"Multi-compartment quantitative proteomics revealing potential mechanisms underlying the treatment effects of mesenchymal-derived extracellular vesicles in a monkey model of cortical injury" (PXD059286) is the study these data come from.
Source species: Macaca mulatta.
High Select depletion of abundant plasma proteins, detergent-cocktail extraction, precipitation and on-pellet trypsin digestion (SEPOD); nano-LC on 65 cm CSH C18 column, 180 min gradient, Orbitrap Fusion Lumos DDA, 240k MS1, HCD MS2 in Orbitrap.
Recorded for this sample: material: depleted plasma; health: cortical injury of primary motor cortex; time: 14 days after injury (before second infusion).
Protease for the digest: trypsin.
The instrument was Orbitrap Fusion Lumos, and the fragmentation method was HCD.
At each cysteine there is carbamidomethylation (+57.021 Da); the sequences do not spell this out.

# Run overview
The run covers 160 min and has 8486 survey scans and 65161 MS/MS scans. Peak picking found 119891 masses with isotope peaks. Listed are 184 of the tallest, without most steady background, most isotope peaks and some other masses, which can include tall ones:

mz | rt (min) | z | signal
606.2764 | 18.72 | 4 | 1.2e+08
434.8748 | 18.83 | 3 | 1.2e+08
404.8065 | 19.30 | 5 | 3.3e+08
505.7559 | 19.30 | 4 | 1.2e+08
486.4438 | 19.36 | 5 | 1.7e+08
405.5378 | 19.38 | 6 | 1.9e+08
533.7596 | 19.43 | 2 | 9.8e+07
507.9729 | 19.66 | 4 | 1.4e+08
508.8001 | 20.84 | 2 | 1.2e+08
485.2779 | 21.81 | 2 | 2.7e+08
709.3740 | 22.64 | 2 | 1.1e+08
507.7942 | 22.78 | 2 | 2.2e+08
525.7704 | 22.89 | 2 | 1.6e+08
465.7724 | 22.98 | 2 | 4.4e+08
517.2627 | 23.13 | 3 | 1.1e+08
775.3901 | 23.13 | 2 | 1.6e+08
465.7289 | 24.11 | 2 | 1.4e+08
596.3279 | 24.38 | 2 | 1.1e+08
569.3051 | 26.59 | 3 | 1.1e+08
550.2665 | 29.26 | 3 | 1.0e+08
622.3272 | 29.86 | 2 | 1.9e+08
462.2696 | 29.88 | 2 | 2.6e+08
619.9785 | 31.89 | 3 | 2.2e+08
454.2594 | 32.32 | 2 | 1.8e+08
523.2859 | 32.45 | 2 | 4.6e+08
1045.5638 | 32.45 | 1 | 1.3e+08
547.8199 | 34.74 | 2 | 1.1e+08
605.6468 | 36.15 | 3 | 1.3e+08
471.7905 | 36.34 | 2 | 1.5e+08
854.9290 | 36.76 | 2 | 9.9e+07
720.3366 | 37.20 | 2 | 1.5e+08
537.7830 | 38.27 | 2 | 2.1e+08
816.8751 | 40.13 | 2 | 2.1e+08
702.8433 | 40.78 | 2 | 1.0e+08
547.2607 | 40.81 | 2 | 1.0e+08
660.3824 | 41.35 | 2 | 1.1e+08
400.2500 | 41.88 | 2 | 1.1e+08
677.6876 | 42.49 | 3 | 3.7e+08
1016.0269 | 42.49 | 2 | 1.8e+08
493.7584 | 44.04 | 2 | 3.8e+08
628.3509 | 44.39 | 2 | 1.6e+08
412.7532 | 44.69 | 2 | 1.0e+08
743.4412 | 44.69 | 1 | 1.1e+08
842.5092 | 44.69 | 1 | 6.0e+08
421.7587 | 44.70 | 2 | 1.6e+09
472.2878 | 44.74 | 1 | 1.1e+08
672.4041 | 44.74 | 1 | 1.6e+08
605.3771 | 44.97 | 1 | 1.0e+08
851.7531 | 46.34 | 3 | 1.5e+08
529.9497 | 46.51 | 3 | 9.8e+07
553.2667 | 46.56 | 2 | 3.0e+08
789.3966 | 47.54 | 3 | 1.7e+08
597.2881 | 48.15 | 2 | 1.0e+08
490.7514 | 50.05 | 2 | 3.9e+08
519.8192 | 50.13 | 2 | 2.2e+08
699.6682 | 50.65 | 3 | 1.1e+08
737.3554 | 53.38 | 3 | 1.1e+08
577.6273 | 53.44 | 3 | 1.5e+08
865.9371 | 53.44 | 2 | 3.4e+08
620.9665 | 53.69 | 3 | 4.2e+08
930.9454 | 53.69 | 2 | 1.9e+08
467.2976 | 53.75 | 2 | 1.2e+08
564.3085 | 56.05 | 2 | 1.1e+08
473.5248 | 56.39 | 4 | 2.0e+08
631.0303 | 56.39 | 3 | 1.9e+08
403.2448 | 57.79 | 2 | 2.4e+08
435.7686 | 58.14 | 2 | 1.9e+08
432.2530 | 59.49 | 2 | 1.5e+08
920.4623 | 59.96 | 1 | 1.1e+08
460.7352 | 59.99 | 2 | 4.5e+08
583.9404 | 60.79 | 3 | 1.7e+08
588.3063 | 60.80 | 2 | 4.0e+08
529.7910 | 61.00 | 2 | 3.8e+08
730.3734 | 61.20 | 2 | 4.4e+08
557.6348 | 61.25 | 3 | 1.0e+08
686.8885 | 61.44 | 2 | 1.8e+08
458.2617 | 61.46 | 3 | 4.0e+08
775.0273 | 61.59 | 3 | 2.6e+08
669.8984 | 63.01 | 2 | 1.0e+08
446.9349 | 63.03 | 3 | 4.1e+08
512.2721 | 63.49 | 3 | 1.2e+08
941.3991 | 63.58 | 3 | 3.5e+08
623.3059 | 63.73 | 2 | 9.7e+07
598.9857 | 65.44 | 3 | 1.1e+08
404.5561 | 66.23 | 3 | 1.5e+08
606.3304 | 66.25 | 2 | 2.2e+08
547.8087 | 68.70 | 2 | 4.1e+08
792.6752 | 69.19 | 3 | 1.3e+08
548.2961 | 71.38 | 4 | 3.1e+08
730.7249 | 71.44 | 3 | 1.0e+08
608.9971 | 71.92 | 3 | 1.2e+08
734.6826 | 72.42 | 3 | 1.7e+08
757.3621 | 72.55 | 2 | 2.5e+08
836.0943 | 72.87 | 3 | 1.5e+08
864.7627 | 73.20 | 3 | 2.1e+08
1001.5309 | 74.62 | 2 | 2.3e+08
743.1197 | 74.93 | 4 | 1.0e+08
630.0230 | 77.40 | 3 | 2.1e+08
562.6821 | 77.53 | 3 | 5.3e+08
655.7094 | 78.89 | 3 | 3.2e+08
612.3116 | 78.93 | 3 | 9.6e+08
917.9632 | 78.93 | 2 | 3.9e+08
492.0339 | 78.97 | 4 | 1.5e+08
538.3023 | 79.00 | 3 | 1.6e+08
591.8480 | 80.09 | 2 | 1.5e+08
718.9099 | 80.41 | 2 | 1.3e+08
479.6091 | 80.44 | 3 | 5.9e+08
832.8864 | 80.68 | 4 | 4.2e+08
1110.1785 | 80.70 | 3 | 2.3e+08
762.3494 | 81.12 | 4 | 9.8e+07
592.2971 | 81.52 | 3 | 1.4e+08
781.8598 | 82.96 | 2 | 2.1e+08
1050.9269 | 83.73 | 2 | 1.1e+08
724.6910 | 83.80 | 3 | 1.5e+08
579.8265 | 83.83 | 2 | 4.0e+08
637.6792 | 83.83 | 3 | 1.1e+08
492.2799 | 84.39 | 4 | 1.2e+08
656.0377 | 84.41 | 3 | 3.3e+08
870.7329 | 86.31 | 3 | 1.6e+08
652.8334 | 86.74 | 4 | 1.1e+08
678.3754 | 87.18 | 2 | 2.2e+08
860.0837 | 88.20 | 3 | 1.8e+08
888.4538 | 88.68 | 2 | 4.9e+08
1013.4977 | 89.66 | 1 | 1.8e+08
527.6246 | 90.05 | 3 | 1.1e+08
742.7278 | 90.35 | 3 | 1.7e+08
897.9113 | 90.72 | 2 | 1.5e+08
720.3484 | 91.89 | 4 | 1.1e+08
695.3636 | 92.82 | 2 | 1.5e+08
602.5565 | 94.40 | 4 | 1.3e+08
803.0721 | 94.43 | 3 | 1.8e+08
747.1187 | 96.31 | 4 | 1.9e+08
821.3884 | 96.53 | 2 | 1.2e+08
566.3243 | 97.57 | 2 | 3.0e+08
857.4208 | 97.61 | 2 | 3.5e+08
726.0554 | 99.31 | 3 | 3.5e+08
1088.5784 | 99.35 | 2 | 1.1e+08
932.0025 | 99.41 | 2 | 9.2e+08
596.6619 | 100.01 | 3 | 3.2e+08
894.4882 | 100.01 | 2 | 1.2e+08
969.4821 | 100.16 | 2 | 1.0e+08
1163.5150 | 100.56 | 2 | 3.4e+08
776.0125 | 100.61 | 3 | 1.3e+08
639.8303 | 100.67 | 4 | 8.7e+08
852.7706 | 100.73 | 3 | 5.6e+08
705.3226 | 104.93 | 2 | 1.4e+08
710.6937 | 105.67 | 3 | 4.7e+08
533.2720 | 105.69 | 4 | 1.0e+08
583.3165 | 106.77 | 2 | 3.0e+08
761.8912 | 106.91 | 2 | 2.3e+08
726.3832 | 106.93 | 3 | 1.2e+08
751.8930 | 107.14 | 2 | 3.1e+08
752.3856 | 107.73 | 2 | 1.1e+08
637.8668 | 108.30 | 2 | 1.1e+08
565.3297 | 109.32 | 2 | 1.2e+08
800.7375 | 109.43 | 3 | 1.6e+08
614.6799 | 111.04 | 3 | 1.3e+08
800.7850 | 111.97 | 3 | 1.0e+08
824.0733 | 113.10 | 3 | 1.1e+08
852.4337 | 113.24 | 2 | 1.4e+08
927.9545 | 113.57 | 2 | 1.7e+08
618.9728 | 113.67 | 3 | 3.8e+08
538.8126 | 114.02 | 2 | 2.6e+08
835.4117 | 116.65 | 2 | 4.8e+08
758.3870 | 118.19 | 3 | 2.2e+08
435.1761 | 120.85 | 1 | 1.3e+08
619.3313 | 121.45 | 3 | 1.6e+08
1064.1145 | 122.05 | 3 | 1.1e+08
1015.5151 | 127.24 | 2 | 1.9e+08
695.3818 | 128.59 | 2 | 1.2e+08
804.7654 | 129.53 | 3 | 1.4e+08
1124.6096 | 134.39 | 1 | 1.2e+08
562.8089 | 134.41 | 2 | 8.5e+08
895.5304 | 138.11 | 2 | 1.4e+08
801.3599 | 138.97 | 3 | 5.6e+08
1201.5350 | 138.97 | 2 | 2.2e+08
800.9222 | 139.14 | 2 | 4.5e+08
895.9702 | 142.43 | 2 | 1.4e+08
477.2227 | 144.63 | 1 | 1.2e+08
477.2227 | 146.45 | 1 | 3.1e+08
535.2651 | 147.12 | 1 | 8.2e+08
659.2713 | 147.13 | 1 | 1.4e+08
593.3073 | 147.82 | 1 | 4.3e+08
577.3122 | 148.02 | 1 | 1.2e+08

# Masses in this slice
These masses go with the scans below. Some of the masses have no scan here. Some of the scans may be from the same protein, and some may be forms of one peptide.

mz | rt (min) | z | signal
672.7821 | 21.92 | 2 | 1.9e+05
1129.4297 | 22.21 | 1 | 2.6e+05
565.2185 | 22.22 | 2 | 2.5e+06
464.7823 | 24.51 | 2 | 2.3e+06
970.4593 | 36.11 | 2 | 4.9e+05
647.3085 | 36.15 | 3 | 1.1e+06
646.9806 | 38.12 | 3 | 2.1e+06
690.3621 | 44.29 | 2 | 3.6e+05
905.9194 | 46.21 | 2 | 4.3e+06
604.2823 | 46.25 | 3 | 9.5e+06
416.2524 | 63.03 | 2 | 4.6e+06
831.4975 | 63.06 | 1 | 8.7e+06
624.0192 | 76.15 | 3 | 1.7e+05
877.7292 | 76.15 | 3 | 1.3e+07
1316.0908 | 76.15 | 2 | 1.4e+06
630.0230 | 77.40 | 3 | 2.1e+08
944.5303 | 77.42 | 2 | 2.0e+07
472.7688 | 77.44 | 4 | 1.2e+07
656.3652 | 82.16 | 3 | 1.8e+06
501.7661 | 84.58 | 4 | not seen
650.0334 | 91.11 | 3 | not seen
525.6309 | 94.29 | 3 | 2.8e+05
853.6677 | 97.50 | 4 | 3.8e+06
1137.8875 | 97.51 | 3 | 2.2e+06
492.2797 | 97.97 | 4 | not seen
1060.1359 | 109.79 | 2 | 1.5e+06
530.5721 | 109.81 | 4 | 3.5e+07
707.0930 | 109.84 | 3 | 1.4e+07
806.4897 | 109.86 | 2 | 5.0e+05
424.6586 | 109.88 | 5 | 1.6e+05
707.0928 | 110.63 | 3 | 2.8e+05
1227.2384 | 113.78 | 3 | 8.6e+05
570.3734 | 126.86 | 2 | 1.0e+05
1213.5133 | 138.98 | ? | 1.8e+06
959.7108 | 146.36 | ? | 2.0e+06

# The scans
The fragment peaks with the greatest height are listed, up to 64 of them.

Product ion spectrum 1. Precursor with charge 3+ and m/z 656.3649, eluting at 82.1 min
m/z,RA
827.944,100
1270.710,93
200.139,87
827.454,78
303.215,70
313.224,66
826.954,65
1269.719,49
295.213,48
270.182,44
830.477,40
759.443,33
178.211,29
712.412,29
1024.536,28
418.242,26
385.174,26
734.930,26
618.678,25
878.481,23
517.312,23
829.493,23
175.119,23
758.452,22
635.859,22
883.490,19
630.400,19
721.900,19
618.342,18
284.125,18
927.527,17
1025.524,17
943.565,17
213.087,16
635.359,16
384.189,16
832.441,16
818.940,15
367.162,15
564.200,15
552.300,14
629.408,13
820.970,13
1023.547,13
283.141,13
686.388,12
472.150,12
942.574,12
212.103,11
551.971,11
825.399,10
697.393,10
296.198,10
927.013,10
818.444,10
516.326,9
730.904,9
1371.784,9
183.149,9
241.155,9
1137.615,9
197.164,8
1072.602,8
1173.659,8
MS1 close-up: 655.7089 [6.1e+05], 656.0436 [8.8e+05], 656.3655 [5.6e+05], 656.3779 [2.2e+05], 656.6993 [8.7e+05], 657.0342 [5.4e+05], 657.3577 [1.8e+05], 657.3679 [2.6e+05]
Ranked matches:
- AKLPDATPTELAELVN[Deamidated]KR, probability 99%
Ion assignments: 175.119 = y1+; 200.139 = b2+; 213.087 = internal PD; 284.125 = internal PDA; 295.213 = b3-H2O+; 296.198 = b3-NH3+; 303.215 = y2+; 313.224 = b3+; 385.174 = internal PDAT; 418.242 = y3+; 517.312 = y4+; 552.300 = y15+++; 630.400 = y5+; 635.859 = y11++; 686.388 = y12++; 697.393 = b7+; 721.900 = y13++; 759.443 = y6+; 818.940 = y15-H2O++; 827.944 = y15++; 830.477 = y7+; 878.481 = b9-NH3+; 943.565 = y8+; 1024.536 = b10+; 1072.602 = y9+; 1137.615 = b11+; 1173.659 = y10+; 1270.710 = y11+

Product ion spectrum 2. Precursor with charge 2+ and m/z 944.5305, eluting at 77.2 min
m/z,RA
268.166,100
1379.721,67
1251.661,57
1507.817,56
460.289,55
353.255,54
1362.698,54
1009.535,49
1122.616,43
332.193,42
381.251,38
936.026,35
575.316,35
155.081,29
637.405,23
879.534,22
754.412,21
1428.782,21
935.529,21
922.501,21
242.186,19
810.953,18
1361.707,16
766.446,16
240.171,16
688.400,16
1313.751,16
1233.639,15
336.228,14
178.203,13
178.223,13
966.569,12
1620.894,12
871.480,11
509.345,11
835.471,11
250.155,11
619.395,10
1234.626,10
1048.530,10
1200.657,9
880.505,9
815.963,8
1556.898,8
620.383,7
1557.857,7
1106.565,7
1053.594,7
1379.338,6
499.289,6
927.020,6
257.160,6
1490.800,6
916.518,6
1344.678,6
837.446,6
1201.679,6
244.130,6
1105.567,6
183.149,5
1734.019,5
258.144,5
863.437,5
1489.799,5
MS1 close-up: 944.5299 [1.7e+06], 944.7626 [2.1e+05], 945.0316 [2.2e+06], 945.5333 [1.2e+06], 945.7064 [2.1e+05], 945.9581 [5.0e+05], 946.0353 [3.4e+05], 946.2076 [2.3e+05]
Ranked matches:
- GPLLKQELSSFIDKGQK, probability 99%
Ion assignments: 155.081 = b2+; 240.171 = a3+; 242.186 = internal LK; 244.130 = internal DK; 250.155 = b3-H2O+; 257.160 = y2-H2O+; 258.144 = y2-NH3+; 268.166 = b3+; 332.193 = y3+; 353.255 = a4+; 381.251 = b4+; 460.289 = y4+; 499.289 = internal LKQE; 509.345 = b5+; 575.316 = y5+; 619.395 = b6-H2O+; 620.383 = b6-NH3+; 637.405 = b6+; 688.400 = y6+; 754.412 = y13++; 766.446 = b7+; 810.953 = y14++; 835.471 = y7+; 871.480 = b16++; 879.534 = b8+; 922.501 = y8+; 935.529 = p-H2O++; 936.026 = p-NH3++; 966.569 = b9+; 1009.535 = y9+; 1053.594 = b10+; 1122.616 = y10+; 1200.657 = b11+; 1233.639 = y11-H2O+; 1234.626 = y11-NH3+; 1251.661 = y11+; 1313.751 = b12+; 1361.707 = y12-H2O+; 1362.698 = y12-NH3+; 1379.721 = y12+; 1428.782 = b13+; 1489.799 = y13-H2O+; 1490.800 = y13-NH3+; 1507.817 = y13+; 1620.894 = y14+

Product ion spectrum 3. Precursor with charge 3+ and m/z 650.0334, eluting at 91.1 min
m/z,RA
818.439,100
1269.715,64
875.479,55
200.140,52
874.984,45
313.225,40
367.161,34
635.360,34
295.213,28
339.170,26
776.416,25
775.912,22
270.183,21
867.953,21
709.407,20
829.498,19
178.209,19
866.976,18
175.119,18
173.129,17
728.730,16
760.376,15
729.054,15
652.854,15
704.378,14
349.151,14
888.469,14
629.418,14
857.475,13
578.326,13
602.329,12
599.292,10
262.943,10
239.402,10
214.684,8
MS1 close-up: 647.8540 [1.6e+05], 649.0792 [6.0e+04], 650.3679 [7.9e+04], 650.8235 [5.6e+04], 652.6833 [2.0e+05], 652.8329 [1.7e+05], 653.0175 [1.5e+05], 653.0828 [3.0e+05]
Ranked matches:
- AKLPD[Dehydrated]ATPTELAELVNKR, probability 35%
Ion assignments: 175.119 = y1+; 200.140 = b2+; 295.213 = b3-H2O+; 313.225 = b3+; 367.161 = internal PD[Dehydrated]AT; 578.326 = b6+; 629.418 = y5+; 635.360 = y11++; 818.439 = y15++; 829.498 = y7+; 874.984 = y16++; 875.479 = y16++ isotope; 1269.715 = y11+

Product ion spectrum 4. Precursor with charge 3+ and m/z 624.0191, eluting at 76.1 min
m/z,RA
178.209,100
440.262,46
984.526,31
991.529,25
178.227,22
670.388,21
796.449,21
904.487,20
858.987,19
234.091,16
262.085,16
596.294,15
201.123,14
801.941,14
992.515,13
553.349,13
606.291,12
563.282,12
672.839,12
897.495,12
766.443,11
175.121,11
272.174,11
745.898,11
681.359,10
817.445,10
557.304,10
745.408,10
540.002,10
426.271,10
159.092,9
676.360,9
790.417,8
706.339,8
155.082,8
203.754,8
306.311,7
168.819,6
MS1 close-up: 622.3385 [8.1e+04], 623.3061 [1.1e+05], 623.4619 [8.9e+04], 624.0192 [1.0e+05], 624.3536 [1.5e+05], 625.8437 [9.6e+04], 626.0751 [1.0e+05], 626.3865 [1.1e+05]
Compared with scan 2, the neutral mass is about 18.01 Da lighter. Recurring here: scan 2's b2+ and b7+. Moved by the same mass: that scan's y5+ to 557.304, y6+ to 670.388, y7+ to 817.445, y8+ to 904.487, y9+ to 991.529.
Ranked matches:
- GPLLKQELSSFID[Dehydrated]KGQK, probability 85%
Ion assignments: 155.082 = b2+; 440.262 = b8++; 557.304 = y5+; 670.388 = y6+; 672.839 = y12-NH3++; 681.359 = y12++; 745.408 = y13++; 766.443 = b7+; 801.941 = y14++; 817.445 = y7+; 904.487 = y8+; 991.529 = y9+

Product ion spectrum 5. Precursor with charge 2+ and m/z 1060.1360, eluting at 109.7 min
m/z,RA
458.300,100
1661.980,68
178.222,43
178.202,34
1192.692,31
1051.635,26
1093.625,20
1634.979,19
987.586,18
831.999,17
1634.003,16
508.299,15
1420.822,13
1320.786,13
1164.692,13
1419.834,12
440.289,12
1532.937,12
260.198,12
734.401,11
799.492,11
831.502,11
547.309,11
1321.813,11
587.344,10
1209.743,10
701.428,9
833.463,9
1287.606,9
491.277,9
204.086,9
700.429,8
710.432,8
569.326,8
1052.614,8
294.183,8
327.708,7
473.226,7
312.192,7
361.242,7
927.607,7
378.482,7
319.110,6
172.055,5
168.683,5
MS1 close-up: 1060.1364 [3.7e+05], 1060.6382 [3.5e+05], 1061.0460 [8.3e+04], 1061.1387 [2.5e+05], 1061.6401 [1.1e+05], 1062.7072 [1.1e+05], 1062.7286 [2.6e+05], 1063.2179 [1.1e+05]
Ranked matches:
- RTHLPEVFLVKVLEPTLK, probability 99%
Ion assignments: 260.198 = y2+; 294.183 = internal PTL-H2O; 312.192 = internal PTL; 361.242 = y3+; 440.289 = y4-H2O+; 458.300 = y4+; 491.277 = b4-NH3+; 508.299 = b4+; 547.309 = b9++; 569.326 = y5-H2O+; 587.344 = y5+; 700.429 = y6+; 701.428 = b12-H2O++; 710.432 = b12++; 734.401 = b6+; 799.492 = y7+; 831.502 = b14++; 831.999 = b14++ isotope; 833.463 = b7+; 927.607 = y8+; 1051.635 = p-NH3++; 1093.625 = b9+; 1164.692 = a10+; 1192.692 = b10+; 1320.786 = b11+; 1419.834 = b12+; 1532.937 = b13+; 1661.980 = b14+

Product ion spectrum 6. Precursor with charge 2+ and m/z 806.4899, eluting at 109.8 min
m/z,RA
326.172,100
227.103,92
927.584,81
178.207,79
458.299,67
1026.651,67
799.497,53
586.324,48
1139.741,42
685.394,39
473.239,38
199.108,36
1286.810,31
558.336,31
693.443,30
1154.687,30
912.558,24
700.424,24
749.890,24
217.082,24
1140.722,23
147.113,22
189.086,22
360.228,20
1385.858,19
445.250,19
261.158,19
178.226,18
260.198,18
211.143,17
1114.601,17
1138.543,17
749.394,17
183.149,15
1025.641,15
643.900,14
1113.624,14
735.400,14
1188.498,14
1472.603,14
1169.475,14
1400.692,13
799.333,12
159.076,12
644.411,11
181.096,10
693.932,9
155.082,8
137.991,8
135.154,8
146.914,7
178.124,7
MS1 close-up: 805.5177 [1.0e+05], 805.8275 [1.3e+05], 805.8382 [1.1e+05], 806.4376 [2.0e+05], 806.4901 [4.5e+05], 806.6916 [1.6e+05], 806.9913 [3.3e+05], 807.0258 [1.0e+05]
Compared with scan 5, the neutral mass is about 507.29 Da lighter. Recurring here: scan 5's y2+, y4+, y6+ and y7+. Moved by the same mass: scan 5's b6+ to 227.103 (b2+ here), b7+ to 326.172 (b3+ here), b9+ to 586.324 (b5+ here), b10+ to 685.394 (b6+ here), b12+ to 912.558 (b8+ here).
Ranked matches:
- PEVFLVKVLEPTLK, probability 99%
Ion assignments: 147.113 = y1+; 199.108 = a2+; 227.103 = b2+; 260.198 = y2+; 261.158 = internal FL; 326.172 = b3+; 360.228 = internal VFL; 458.299 = y4+; 473.239 = b4+; 586.324 = b5+; 685.394 = b6+; 693.443 = y12++; 700.424 = y6+; 799.497 = y7+; 912.558 = b8+; 927.584 = y8+; 1025.641 = b9+; 1026.651 = y9+; 1139.741 = y10+; 1154.687 = b10+; 1286.810 = y11+

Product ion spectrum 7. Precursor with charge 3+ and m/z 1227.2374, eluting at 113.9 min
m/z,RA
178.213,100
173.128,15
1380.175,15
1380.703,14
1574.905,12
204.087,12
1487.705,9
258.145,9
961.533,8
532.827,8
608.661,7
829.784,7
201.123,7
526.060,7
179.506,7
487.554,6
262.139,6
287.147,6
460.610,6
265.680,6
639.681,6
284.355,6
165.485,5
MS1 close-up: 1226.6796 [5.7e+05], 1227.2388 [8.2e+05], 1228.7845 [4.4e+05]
Ranked matches:
- SLGECCDVEDSTTCFNTKGPLLKQELSSFIDK isolated at M+1, probability 55%
Ion assignments: 173.128 = a2+; 201.123 = b2+; 258.145 = b3+; 262.139 = y2+; 1574.905 = y14+

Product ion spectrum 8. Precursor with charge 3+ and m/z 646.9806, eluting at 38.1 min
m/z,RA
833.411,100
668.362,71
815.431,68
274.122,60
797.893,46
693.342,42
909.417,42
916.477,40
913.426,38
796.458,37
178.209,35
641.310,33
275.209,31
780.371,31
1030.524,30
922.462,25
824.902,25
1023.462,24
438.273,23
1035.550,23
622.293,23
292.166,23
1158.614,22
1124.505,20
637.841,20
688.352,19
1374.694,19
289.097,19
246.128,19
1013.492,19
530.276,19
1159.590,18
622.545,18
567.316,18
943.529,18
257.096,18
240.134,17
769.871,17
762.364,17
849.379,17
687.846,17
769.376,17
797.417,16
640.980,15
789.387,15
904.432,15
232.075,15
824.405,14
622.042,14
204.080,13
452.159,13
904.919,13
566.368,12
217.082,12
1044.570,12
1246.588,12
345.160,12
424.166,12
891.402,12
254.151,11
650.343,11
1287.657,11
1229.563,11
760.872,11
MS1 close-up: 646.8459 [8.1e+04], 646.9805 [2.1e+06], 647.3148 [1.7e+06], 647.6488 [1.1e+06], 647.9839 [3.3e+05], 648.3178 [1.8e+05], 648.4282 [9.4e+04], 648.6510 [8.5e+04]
Ranked matches:
- LCAGYSENTFTEYKKK, probability 99%
Ion assignments: 204.080 = internal CA-CO; 217.082 = internal SE; 232.075 = internal CA; 246.128 = a2+; 274.122 = b2+; 275.209 = y2+; 289.097 = internal CAG; 292.166 = internal YK; 345.160 = b3+; 452.159 = internal CAGY; 566.368 = y4+; 640.980 = p-H2O+++; 641.310 = p-NH3+++; 687.846 = y11++; 688.352 = y11++ isotope; 760.872 = y12-NH3++; 769.376 = y12++; 769.871 = y12++ isotope; 789.387 = y13-NH3++; 796.458 = y6+; 797.893 = y13++; 824.405 = y14-H2O++; 824.902 = y14-NH3++; 833.411 = y14++; 904.919 = y15-NH3++; 913.426 = y15++; 943.529 = y7+; 1044.570 = y8+; 1158.614 = y9+; 1287.657 = y10+; 1374.694 = y11+

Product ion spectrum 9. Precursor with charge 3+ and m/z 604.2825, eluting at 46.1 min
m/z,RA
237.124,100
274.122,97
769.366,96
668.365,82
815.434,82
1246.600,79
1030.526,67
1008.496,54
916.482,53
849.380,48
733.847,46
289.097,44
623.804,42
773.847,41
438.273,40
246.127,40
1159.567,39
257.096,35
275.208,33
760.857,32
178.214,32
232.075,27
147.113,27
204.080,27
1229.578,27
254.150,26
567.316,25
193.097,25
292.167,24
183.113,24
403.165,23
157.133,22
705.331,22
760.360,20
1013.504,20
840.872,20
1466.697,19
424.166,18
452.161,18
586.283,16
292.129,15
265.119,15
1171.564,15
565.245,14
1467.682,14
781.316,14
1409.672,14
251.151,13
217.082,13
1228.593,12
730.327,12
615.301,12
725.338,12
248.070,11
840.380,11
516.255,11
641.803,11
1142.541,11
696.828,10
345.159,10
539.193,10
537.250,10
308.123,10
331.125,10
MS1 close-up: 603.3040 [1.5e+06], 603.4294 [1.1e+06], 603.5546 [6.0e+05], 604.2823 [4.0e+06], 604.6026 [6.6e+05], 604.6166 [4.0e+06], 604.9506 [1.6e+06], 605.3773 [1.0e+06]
Compared with scan 8, this peptide measures about 128.09 Da lighter. Shared peaks include scan 8's b2+, b3+ and y2+. Moved by the same mass: scan 8's y4+ to 438.273 (y3+ here), y6+ to 668.365 (y5+ here), y7+ to 815.434 (y6+ here), y8+ to 916.482 (y7+ here), y9+ to 1030.526 (y8+ here).
Ranked matches:
- LCAGYSENTFTEYKK, probability 99%
Ion assignments: 147.113 = y1+; 204.080 = internal CA-CO; 217.082 = internal SE; 232.075 = internal CA; 246.127 = a2+; 274.122 = b2+; 275.208 = y2+; 289.097 = internal CAG; 292.129 = internal AGY; 292.167 = internal YK; 308.123 = internal GYS; 331.125 = internal SEN; 345.159 = b3+; 438.273 = y3+; 452.161 = internal CAGY; 537.250 = a5+; 565.245 = b5+; 567.316 = y4+; 623.804 = y10++; 668.365 = y5+; 696.828 = y11-NH3++; 705.331 = y11++; 725.338 = y12-NH3++; 733.847 = y12++; 760.360 = y13-H2O++; 760.857 = y13-NH3++; 769.366 = y13++; 781.316 = b7+; 815.434 = y6+; 840.380 = y14-H2O++; 840.872 = y14-NH3++; 849.380 = y14++; 916.482 = y7+; 1013.504 = y8-NH3+; 1030.526 = y8+; 1142.541 = y9-NH3+; 1159.567 = y9+; 1228.593 = y10-H2O+; 1229.578 = y10-NH3+; 1246.600 = y10+; 1409.672 = y11+; 1466.697 = y12+

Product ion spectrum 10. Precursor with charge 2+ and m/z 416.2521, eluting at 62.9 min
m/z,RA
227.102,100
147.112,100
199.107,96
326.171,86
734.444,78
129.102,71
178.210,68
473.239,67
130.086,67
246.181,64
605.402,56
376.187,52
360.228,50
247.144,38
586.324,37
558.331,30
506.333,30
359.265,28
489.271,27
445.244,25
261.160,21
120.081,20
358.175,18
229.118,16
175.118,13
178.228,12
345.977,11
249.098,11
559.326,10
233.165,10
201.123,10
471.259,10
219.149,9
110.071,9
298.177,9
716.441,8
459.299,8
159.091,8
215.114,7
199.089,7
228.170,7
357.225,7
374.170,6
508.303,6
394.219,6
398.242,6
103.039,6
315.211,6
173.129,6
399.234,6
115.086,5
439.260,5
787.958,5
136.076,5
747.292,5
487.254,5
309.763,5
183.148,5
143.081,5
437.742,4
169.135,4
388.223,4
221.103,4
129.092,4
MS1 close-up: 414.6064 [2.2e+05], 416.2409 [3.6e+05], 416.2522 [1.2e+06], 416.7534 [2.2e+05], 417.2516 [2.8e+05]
Compared with scan 6, this peptide measures about 780.48 Da lighter. Recurring here: that scan's b2+, b3+, b4+, b5+ and y1+. Moved by the same mass: scan 6's y9+ to 246.181 (y2+ here), y10+ to 359.265 (y3+ here), y11+ to 506.333 (y4+ here).
Ranked matches:
- PEVFLVK, probability 99%
Ion assignments: 120.081 = imm F; 129.102 = y1-H2O+; 130.086 = y1-NH3+; 147.112 = y1+; 199.107 = a2+; 201.123 = internal EV-CO; 219.149 = internal VF-CO; 227.102 = b2+; 228.170 = y2-H2O+; 229.118 = internal EV; 233.165 = internal FL-CO; 246.181 = y2+; 247.144 = internal VF; 261.160 = internal FL; 298.177 = a3+; 326.171 = b3+; 358.175 = internal EVF-H2O; 359.265 = y3+; 360.228 = internal VFL; 376.187 = internal EVF; 445.244 = a4+; 459.299 = internal VFLV; 473.239 = b4+; 489.271 = internal EVFL; 506.333 = y4+; 558.331 = a5+; 586.324 = b5+; 605.402 = y5+; 734.444 = y6+

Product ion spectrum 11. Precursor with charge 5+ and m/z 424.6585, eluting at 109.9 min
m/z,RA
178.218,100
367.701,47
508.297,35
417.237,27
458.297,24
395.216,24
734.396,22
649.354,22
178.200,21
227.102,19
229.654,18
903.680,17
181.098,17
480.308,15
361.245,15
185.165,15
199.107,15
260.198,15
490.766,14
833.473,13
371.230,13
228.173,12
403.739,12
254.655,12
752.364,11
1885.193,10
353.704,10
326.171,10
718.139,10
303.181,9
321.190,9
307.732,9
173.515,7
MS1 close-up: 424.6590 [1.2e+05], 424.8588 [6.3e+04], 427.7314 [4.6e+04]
Same neutral mass as scan 5, at another charge and at about the same time. The peaks in common include scan 5's b4+, b6+, b7+, y2+, y3+ and y4+.
Ranked matches:
- RTHLPEVFLVKVLEPTLK, probability 99%
Ion assignments: 181.098 = internal PT-H2O; 199.107 = internal PT; 227.102 = internal PE; 228.173 = internal VK; 229.654 = y4++; 254.655 = b4++; 260.198 = y2+; 303.181 = b5++; 326.171 = internal PEV; 361.245 = y3+; 367.701 = b6++; 395.216 = b3+; 417.237 = b7++; 458.297 = y4+; 480.308 = a4+; 490.766 = b8++; 508.297 = b4+; 734.396 = b6+; 833.473 = b7+

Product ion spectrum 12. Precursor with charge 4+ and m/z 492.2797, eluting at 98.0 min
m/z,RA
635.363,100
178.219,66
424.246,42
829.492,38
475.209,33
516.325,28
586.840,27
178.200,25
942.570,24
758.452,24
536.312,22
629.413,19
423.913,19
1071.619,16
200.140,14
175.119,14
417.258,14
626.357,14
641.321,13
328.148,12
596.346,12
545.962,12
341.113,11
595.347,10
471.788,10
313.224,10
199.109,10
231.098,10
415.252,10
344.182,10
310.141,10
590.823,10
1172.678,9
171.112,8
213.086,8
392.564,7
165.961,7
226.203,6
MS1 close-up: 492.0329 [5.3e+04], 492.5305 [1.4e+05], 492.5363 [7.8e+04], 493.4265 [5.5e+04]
Compared with scan 1, the neutral mass is about 0.98 Da lighter. The peaks in common include that scan's b2+, b3+ and y1+. Moved by the same mass: scan 1's y3+ to 417.258, y4+ to 516.325, y5+ to 629.413, y6+ to 758.452, y7+ to 829.492.
Ranked matches:
- AKLPDATPTELAELVNKR, probability 99%
Ion assignments: 171.112 = internal TP-CO; 175.119 = y1+; 199.109 = internal TP; 200.140 = b2+; 213.086 = internal PD; 231.098 = internal TE; 310.141 = internal PTE-H2O; 313.224 = b3+; 328.148 = internal PTE; 344.182 = internal TEL; 415.252 = y7++; 417.258 = y3+; 423.913 = y11+++; 471.788 = y8++; 516.325 = y4+; 536.312 = y9++; 586.840 = y10++; 596.346 = b6+; 626.357 = y11-H2O++; 629.413 = y5+; 635.363 = y11++; 758.452 = y6+; 829.492 = y7+; 942.570 = y8+; 1071.619 = y9+; 1172.678 = y10+

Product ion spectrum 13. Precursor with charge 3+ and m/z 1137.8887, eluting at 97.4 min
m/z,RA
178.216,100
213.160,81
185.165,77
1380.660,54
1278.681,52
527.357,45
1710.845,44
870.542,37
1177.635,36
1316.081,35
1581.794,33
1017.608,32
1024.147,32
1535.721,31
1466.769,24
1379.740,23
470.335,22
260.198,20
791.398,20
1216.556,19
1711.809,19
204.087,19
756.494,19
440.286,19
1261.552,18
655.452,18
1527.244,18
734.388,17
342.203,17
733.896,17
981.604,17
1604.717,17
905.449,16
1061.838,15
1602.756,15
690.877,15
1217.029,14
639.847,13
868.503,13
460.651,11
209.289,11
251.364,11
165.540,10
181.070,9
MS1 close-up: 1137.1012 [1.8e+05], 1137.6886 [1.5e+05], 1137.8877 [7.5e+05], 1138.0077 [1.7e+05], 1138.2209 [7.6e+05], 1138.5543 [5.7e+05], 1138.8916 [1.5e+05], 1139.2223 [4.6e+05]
Ranked matches:
- VLEPTLKSLGECCDVEDSTTCFNTKGPLLK, probability 99%
Ion assignments: 185.165 = a2+; 213.160 = b2+; 260.198 = y2+; 342.203 = b3+; 440.286 = internal PTLK; 470.335 = y4+; 527.357 = y5+; 639.847 = y11++; 655.452 = y6+; 733.896 = y13++; 756.494 = y7+; 791.398 = y14++; 868.503 = b8+; 870.542 = y8+; 905.449 = y16++; 981.604 = b9+; 1017.608 = y9+; 1177.635 = y10+; 1278.681 = y11+; 1316.081 = y23++; 1379.740 = y12+; 1466.769 = y13+; 1535.721 = y27++; 1581.794 = y14+; 1602.756 = b14+; 1710.845 = y15+

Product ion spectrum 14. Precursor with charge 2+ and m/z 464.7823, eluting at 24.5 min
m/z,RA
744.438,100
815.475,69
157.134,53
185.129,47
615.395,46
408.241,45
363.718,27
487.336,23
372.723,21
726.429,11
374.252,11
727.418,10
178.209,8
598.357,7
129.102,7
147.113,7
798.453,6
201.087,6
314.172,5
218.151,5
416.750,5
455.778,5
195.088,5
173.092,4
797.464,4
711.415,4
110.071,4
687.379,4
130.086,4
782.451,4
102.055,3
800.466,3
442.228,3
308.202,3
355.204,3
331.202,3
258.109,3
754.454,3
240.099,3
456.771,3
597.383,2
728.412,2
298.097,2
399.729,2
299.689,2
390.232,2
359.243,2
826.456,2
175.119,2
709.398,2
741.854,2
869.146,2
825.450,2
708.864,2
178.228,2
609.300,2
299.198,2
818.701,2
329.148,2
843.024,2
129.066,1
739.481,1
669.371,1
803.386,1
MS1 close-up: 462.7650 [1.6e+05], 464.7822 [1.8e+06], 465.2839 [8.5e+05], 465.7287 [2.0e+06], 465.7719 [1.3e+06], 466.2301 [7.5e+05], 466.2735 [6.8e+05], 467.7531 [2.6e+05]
Ranked matches:
- LAEQLRAK, probability 99%
Ion assignments: 102.055 = imm E; 129.102 = y1-H2O+; 130.086 = y1-NH3+; 147.113 = y1+; 157.134 = a2+; 173.092 = internal AE-CO; 185.129 = b2+; 201.087 = internal AE; 218.151 = y2+; 240.099 = internal EQ-H2O; 258.109 = internal EQ; 299.689 = y5-NH3++; 308.202 = y5++; 314.172 = b3+; 329.148 = internal AEQ; 363.718 = y6-H2O++; 372.723 = y6++; 374.252 = y3+; 399.729 = y7-NH3++; 408.241 = y7++; 442.228 = b4+; 455.778 = p-H2O++; 487.336 = y4+; 615.395 = y5+; 711.415 = b6+; 726.429 = y6-H2O+; 727.418 = y6-NH3+; 744.438 = y6+; 754.454 = a7+; 782.451 = b7+; 797.464 = y7-H2O+; 798.453 = y7-NH3+; 815.475 = y7+

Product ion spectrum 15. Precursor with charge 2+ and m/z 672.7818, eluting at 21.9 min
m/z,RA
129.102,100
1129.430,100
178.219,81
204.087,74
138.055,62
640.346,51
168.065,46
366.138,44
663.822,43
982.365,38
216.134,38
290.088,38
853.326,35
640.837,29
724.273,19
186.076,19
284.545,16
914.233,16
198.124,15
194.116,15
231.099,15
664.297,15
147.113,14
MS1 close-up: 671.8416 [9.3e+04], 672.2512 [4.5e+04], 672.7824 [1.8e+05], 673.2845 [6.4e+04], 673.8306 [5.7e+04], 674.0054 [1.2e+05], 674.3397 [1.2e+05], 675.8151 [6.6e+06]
Ranked matches:
- SKFEECCQEK, probability 99%
Ion assignments: 129.102 = y1-H2O+; 147.113 = y1+; 198.124 = b2-H2O+; 216.134 = b2+; 724.273 = y5+; 853.326 = y6+; 982.365 = y7+; 1129.430 = y8+

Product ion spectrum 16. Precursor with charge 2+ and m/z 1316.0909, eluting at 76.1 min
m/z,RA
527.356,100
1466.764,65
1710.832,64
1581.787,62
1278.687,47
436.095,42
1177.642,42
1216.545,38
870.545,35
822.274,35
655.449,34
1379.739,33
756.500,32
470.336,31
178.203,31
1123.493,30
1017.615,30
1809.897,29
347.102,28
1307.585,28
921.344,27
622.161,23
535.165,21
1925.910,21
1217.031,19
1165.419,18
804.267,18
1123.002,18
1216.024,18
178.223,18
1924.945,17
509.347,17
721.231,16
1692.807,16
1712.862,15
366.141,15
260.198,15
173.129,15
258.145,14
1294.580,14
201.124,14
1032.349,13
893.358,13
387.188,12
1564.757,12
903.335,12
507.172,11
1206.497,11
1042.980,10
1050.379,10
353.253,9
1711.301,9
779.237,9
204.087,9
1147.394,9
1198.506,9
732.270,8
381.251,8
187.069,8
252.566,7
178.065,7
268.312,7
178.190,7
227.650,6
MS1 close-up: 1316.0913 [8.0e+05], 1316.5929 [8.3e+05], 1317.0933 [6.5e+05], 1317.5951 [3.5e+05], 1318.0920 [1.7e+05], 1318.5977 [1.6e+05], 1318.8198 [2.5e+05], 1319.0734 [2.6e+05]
Compared with scan 13, the neutral mass is about 780.48 Da lighter. Recurring here: that scan's y8+, y9+, y10+, y11+, y12+, y13+, y14+ and y15+. Moved by the same mass: scan 13's b9+ to 201.124 (b2+ here), b14+ to 822.274 (b7+ here).
Ranked matches:
- SLGECCDVEDSTTCFNTKGPLLK, probability 99%
Ion assignments: 173.129 = a2+; 201.124 = b2+; 258.145 = b3+; 260.198 = y2+; 347.102 = internal GEC; 381.251 = internal GPLL; 387.188 = b4+; 436.095 = internal CCD; 470.336 = y4+; 527.356 = y5+; 535.165 = internal CCDV; 655.449 = y6+; 756.500 = y7+; 804.267 = b7-H2O+; 822.274 = b7+; 870.545 = y8+; 903.335 = b8-H2O+; 921.344 = b8+; 1017.615 = y9+; 1042.980 = y18++; 1050.379 = b9+; 1123.002 = y19++; 1147.394 = b10-H2O+; 1165.419 = b10+; 1177.642 = y10+; 1216.024 = y21++; 1278.687 = y11+; 1307.585 = p-NH3++; 1379.739 = y12+; 1466.764 = y13+; 1564.757 = y14-NH3+; 1581.787 = y14+; 1692.807 = y15-H2O+; 1710.832 = y15+; 1809.897 = y16+; 1924.945 = y17+

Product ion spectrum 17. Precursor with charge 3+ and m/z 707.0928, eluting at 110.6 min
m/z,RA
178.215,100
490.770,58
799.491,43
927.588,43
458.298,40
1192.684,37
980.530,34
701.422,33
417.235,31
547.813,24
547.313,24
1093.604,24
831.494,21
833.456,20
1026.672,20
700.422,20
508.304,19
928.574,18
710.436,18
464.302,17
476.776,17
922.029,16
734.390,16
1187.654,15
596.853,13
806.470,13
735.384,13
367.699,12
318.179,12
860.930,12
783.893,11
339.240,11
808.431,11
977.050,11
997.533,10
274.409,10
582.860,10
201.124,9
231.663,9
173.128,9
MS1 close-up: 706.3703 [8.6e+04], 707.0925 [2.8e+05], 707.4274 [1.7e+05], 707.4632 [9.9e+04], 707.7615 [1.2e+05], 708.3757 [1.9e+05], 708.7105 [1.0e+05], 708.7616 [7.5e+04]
The same neutral mass as scan 11, at another charge. Shared peaks include that scan's b4+, b6+, b6++, b7+, b7++, b8++ and y4+.
Ranked matches:
- RTHLPEVFLVKVLEPTLK, probability 99%
Ion assignments: 367.699 = b6++; 417.235 = b7++; 458.298 = y4+; 464.302 = y8++; 490.770 = b8++; 508.304 = b4+; 547.313 = b9++; 547.813 = b9++ isotope; 596.853 = b10++; 700.422 = y6+; 701.422 = p-NH3+++; 710.436 = b12++; 734.390 = b6+; 799.491 = y7+; 831.494 = b14++; 833.456 = b7+; 922.029 = b16-NH3++; 927.588 = y8+; 980.530 = b8+; 1026.672 = y9+; 1093.604 = b9+; 1192.684 = b10+

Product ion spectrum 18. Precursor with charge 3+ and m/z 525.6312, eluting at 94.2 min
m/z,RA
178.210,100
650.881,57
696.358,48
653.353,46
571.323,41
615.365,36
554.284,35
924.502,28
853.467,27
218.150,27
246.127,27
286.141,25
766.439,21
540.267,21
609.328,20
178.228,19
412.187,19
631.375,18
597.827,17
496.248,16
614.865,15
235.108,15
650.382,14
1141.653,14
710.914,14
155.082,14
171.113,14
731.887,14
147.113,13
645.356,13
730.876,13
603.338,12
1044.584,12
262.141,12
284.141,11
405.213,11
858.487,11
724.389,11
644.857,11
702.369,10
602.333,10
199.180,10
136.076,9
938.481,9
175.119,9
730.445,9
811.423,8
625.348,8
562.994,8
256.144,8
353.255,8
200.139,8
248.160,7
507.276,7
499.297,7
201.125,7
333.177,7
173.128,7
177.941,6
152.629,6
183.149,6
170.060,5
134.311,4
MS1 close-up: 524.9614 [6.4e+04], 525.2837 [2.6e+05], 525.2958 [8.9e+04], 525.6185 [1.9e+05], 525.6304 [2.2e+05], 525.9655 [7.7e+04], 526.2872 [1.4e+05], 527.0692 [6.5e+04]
Against scan 2, the neutral mass is about 313.17 Da lighter. The peaks in common include that scan's b2+ and b7+. Shifted by that mass: that scan's y4+ to 147.113 (y1+ here), y5+ to 262.141 (y2+ here), y8+ to 609.328 (y5+ here), y9+ to 696.358 (y6+ here), y11+ to 938.481 (y8+ here).
Ranked matches:
- GPLLKQELSSFIDK, probability 99%
Ion assignments: 147.113 = y1+; 155.082 = b2+; 262.141 = y2+; 597.827 = y10++; 609.328 = y5+; 645.356 = y11-H2O++; 696.358 = y6+; 710.914 = y12++; 766.439 = b7+; 938.481 = y8+
Another precursor seems to contribute: LGDFPWQVGIKDAK (3+, m/z 525.28): 171.113 = b2+; 218.150 = y2+; 286.141 = b3+; 333.177 = y3+; 631.375 = y6+; 730.445 = y7+; 1044.584 = y9+

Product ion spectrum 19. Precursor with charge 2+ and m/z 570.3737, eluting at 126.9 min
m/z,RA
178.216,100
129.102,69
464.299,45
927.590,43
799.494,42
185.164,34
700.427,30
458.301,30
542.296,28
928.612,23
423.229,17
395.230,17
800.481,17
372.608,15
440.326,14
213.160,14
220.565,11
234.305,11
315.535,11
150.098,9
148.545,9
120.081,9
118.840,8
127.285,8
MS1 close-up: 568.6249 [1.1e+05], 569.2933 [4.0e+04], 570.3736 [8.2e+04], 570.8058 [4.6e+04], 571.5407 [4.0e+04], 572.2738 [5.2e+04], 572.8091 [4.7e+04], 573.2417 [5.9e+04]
Relative to scan 6, this peptide measures about 472.23 Da lighter. Shared peaks include scan 6's y4+, y6+, y7+ and y8+. Shifted by that mass: that scan's b6+ to 213.160 (b2+ here), b8+ to 440.326 (b4+ here).
Ranked matches:
- LVKVLEPTLK, probability 90%
Ion assignments: 129.102 = y1-H2O+; 185.164 = a2+; 213.160 = b2+; 440.326 = b4+; 458.301 = y4+; 464.299 = y8++; 700.427 = y6+; 799.494 = y7+; 927.590 = y8+

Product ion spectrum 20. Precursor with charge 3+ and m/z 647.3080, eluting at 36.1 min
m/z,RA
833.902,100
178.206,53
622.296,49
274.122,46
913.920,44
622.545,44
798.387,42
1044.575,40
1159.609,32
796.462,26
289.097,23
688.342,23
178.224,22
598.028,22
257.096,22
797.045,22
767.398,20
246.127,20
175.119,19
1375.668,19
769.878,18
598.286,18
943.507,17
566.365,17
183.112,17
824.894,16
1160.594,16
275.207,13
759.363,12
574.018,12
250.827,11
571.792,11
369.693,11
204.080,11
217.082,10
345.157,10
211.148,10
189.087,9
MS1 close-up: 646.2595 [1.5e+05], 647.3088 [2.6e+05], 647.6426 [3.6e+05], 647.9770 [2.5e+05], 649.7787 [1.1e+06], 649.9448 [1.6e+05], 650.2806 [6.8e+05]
Against scan 8, the neutral mass is about 0.98 Da heavier. Recurring here: scan 8's b2+, b3+, y2+, y4+, y6+, y7+ and y8+. Moved by the same mass, divided by the ion's charge: scan 8's y9+ to 1159.609, y11+ to 1375.668, y11++ to 688.342, y12++ to 769.878, y13++ to 798.387.
Ranked matches:
- LCAGYSEN[Deamidated]TFTEYKKK, probability 98%
Ion assignments: 189.087 = internal SE-CO; 217.082 = internal SE; 246.127 = a2+; 274.122 = b2+; 275.207 = y2+; 289.097 = internal CAG; 345.157 = b3+; 566.365 = y4+; 571.792 = y9-NH3++; 688.342 = y11++; 769.878 = y12++; 796.462 = y6+; 798.387 = y13++; 824.894 = y14-H2O++; 833.902 = y14++; 913.920 = y15++; 943.507 = y7+; 1044.575 = y8+; 1159.609 = y9+; 1375.668 = y11+

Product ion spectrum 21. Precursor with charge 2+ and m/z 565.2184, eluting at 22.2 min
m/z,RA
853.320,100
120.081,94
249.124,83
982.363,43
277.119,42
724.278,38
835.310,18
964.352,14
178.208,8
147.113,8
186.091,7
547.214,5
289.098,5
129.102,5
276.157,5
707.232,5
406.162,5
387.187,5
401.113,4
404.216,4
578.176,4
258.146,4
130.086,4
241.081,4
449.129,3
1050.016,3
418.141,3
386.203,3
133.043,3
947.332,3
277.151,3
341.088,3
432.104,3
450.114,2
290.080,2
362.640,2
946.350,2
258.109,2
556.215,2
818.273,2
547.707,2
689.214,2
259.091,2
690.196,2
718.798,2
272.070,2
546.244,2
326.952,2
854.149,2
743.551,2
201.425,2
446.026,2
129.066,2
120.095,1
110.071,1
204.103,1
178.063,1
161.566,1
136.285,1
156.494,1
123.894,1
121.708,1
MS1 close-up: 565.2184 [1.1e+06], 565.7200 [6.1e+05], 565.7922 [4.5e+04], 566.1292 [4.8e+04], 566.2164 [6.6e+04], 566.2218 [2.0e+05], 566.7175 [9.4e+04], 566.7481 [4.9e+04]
Relative to scan 15, this peptide measures about 215.13 Da lighter. Shared peaks include that scan's y1+, y5+, y6+ and y7+.
Ranked matches:
- FEECCQEK, probability 99%
Ion assignments: 120.081 = imm F; 129.102 = y1-H2O+; 130.086 = y1-NH3+; 133.043 = imm C(cam); 147.113 = y1+; 241.081 = internal EE-H2O; 249.124 = a2+; 258.109 = internal QE; 258.146 = y2-H2O+; 259.091 = internal EE; 272.070 = internal EC-H2O; 276.157 = y2+; 277.119 = b2+; 289.098 = internal CQ; 290.080 = internal EC; 362.640 = y5++; 386.203 = y3-H2O+; 387.187 = y3-NH3+; 404.216 = y3+; 406.162 = b3+; 418.141 = internal CQE; 432.104 = internal ECC-H2O; 449.129 = internal CCQ; 450.114 = internal ECC; 547.214 = y4-NH3+; 556.215 = p-H2O++; 724.278 = y5+; 835.310 = y6-H2O+; 853.320 = y6+; 964.352 = y7-H2O+; 982.363 = y7+

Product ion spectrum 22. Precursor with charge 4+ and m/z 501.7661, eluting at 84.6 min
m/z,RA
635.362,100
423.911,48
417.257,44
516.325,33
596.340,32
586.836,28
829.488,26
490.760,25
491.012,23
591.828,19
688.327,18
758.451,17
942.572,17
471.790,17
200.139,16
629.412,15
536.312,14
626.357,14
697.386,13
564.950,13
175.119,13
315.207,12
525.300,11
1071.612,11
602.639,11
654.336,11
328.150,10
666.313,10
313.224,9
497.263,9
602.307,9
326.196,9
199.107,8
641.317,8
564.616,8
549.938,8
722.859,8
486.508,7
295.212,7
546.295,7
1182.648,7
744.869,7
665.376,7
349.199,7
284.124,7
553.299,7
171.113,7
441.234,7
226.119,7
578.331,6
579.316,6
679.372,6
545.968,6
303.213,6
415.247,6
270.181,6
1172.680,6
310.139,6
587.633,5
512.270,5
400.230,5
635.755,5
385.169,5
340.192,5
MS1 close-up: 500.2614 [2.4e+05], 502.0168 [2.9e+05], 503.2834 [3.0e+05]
Ranked matches: none found

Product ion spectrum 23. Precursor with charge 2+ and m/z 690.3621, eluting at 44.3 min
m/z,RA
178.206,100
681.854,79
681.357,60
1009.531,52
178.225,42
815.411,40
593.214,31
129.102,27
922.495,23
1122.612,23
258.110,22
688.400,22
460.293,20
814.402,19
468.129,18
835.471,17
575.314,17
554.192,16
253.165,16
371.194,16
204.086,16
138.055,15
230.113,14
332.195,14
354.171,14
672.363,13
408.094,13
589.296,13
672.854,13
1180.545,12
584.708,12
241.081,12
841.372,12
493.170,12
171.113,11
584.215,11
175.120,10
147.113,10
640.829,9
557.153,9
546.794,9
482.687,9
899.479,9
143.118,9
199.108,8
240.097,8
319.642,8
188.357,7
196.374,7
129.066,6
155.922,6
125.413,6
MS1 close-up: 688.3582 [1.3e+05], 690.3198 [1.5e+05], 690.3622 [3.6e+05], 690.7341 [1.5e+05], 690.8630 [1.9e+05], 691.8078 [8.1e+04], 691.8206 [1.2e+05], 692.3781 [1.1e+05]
Against scan 2, this peptide measures about 508.34 Da lighter. The peaks in common include scan 2's y3+, y4+, y5+, y6+, y7+, y8+, y9+ and y10+. Moved by the same mass: that scan's b7+ to 258.110 (b2+ here), b8+ to 371.194 (b3+ here).
Ranked matches:
- QELSSFIDKGQK, probability 99%
Ion assignments: 129.102 = y1-H2O+; 147.113 = y1+; 230.113 = a2+; 240.097 = b2-H2O+; 241.081 = b2-NH3+; 258.110 = b2+; 332.195 = y3+; 354.171 = b3-NH3+; 371.194 = b3+; 460.293 = y4+; 575.314 = y5+; 681.357 = p-H2O++; 681.854 = p-NH3++; 688.400 = y6+; 835.471 = y7+; 922.495 = y8+; 1009.531 = y9+; 1122.612 = y10+

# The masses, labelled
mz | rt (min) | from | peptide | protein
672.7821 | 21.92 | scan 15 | SKFEECCQEK | Vitamin D-binding protein (G7MT44)
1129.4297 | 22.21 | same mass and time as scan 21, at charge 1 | FEECCQEK | Vitamin D-binding protein (G7MT44)
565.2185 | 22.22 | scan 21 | FEECCQEK | Vitamin D-binding protein (G7MT44)
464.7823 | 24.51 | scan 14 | LAEQLRAK | Vitamin D-binding protein (G7MT44)
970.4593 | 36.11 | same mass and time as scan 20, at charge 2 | LCAGYSEN[Deamidated]TFTEYKKK | Vitamin D-binding protein (G7MT44)
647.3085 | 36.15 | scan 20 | LCAGYSEN[Deamidated]TFTEYKKK | Vitamin D-binding protein (G7MT44)
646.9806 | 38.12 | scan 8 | LCAGYSENTFTEYKKK | Vitamin D-binding protein (G7MT44)
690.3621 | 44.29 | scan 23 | QELSSFIDKGQK | Vitamin D-binding protein (G7MT44)
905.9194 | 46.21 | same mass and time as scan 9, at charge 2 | LCAGYSENTFTEYKK | Vitamin D-binding protein (G7MT44)
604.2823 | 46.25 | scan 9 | LCAGYSENTFTEYKK | Vitamin D-binding protein (G7MT44)
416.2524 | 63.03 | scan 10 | PEVFLVK | Vitamin D-binding protein (G7MT44)
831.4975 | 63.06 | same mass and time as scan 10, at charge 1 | PEVFLVK | Vitamin D-binding protein (G7MT44)
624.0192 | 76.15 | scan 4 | GPLLKQELSSFID[Dehydrated]KGQK | Vitamin D-binding protein (G7MT44)
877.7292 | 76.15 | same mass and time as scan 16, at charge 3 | SLGECCDVEDSTTCFNTKGPLLK | Vitamin D-binding protein (G7MT44)
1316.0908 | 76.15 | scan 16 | SLGECCDVEDSTTCFNTKGPLLK | Vitamin D-binding protein (G7MT44)
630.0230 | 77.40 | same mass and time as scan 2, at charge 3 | GPLLKQELSSFIDKGQK | Vitamin D-binding protein (G7MT44)
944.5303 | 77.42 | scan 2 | GPLLKQELSSFIDKGQK | Vitamin D-binding protein (G7MT44)
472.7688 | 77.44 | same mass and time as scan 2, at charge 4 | GPLLKQELSSFIDKGQK | Vitamin D-binding protein (G7MT44)
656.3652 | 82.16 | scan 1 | AKLPDATPTELAELVN[Deamidated]KR | Vitamin D-binding protein (G7MT44)
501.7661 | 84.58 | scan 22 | unknown | -
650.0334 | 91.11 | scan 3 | AKLPD[Dehydrated]ATPTELAELVNKR (only a guess) | Vitamin D-binding protein (G7MT44), if the peptide is right
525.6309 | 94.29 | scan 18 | GPLLKQELSSFIDK | Vitamin D-binding protein (G7MT44)
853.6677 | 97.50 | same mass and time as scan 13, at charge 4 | VLEPTLKSLGECCDVEDSTTCFNTKGPLLK | Vitamin D-binding protein (G7MT44)
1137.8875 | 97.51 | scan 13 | VLEPTLKSLGECCDVEDSTTCFNTKGPLLK | Vitamin D-binding protein (G7MT44)
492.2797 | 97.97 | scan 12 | AKLPDATPTELAELVNKR | Vitamin D-binding protein (G7MT44)
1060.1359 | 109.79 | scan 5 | RTHLPEVFLVKVLEPTLK | Vitamin D-binding protein (G7MT44)
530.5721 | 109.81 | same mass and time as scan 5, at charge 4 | RTHLPEVFLVKVLEPTLK | Vitamin D-binding protein (G7MT44)
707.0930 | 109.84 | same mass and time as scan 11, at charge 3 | RTHLPEVFLVKVLEPTLK | Vitamin D-binding protein (G7MT44)
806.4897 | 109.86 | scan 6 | PEVFLVKVLEPTLK | Vitamin D-binding protein (G7MT44)
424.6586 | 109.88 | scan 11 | RTHLPEVFLVKVLEPTLK | Vitamin D-binding protein (G7MT44)
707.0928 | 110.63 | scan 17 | RTHLPEVFLVKVLEPTLK | Vitamin D-binding protein (G7MT44)
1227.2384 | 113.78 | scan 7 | SLGECCDVEDSTTCFNTKGPLLKQELSSFIDK isolated at M+1 (uncertain) | Vitamin D-binding protein (G7MT44), if the peptide is right
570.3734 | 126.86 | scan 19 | LVKVLEPTLK | Vitamin D-binding protein (G7MT44)
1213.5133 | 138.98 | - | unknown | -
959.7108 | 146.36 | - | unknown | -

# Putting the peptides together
- Scans 1, 2, 4, 5, 6, 8, 9, 10, 11, 12, 13, 14, 15, 16, 17, 18, 19, 20, 21 and 23: 15 peptides of Vitamin D-binding protein (GC, G7MT44). These scans cover residues 310-319 and 369-461 of its 490 residues. Scans 3 and 7 may belong here too.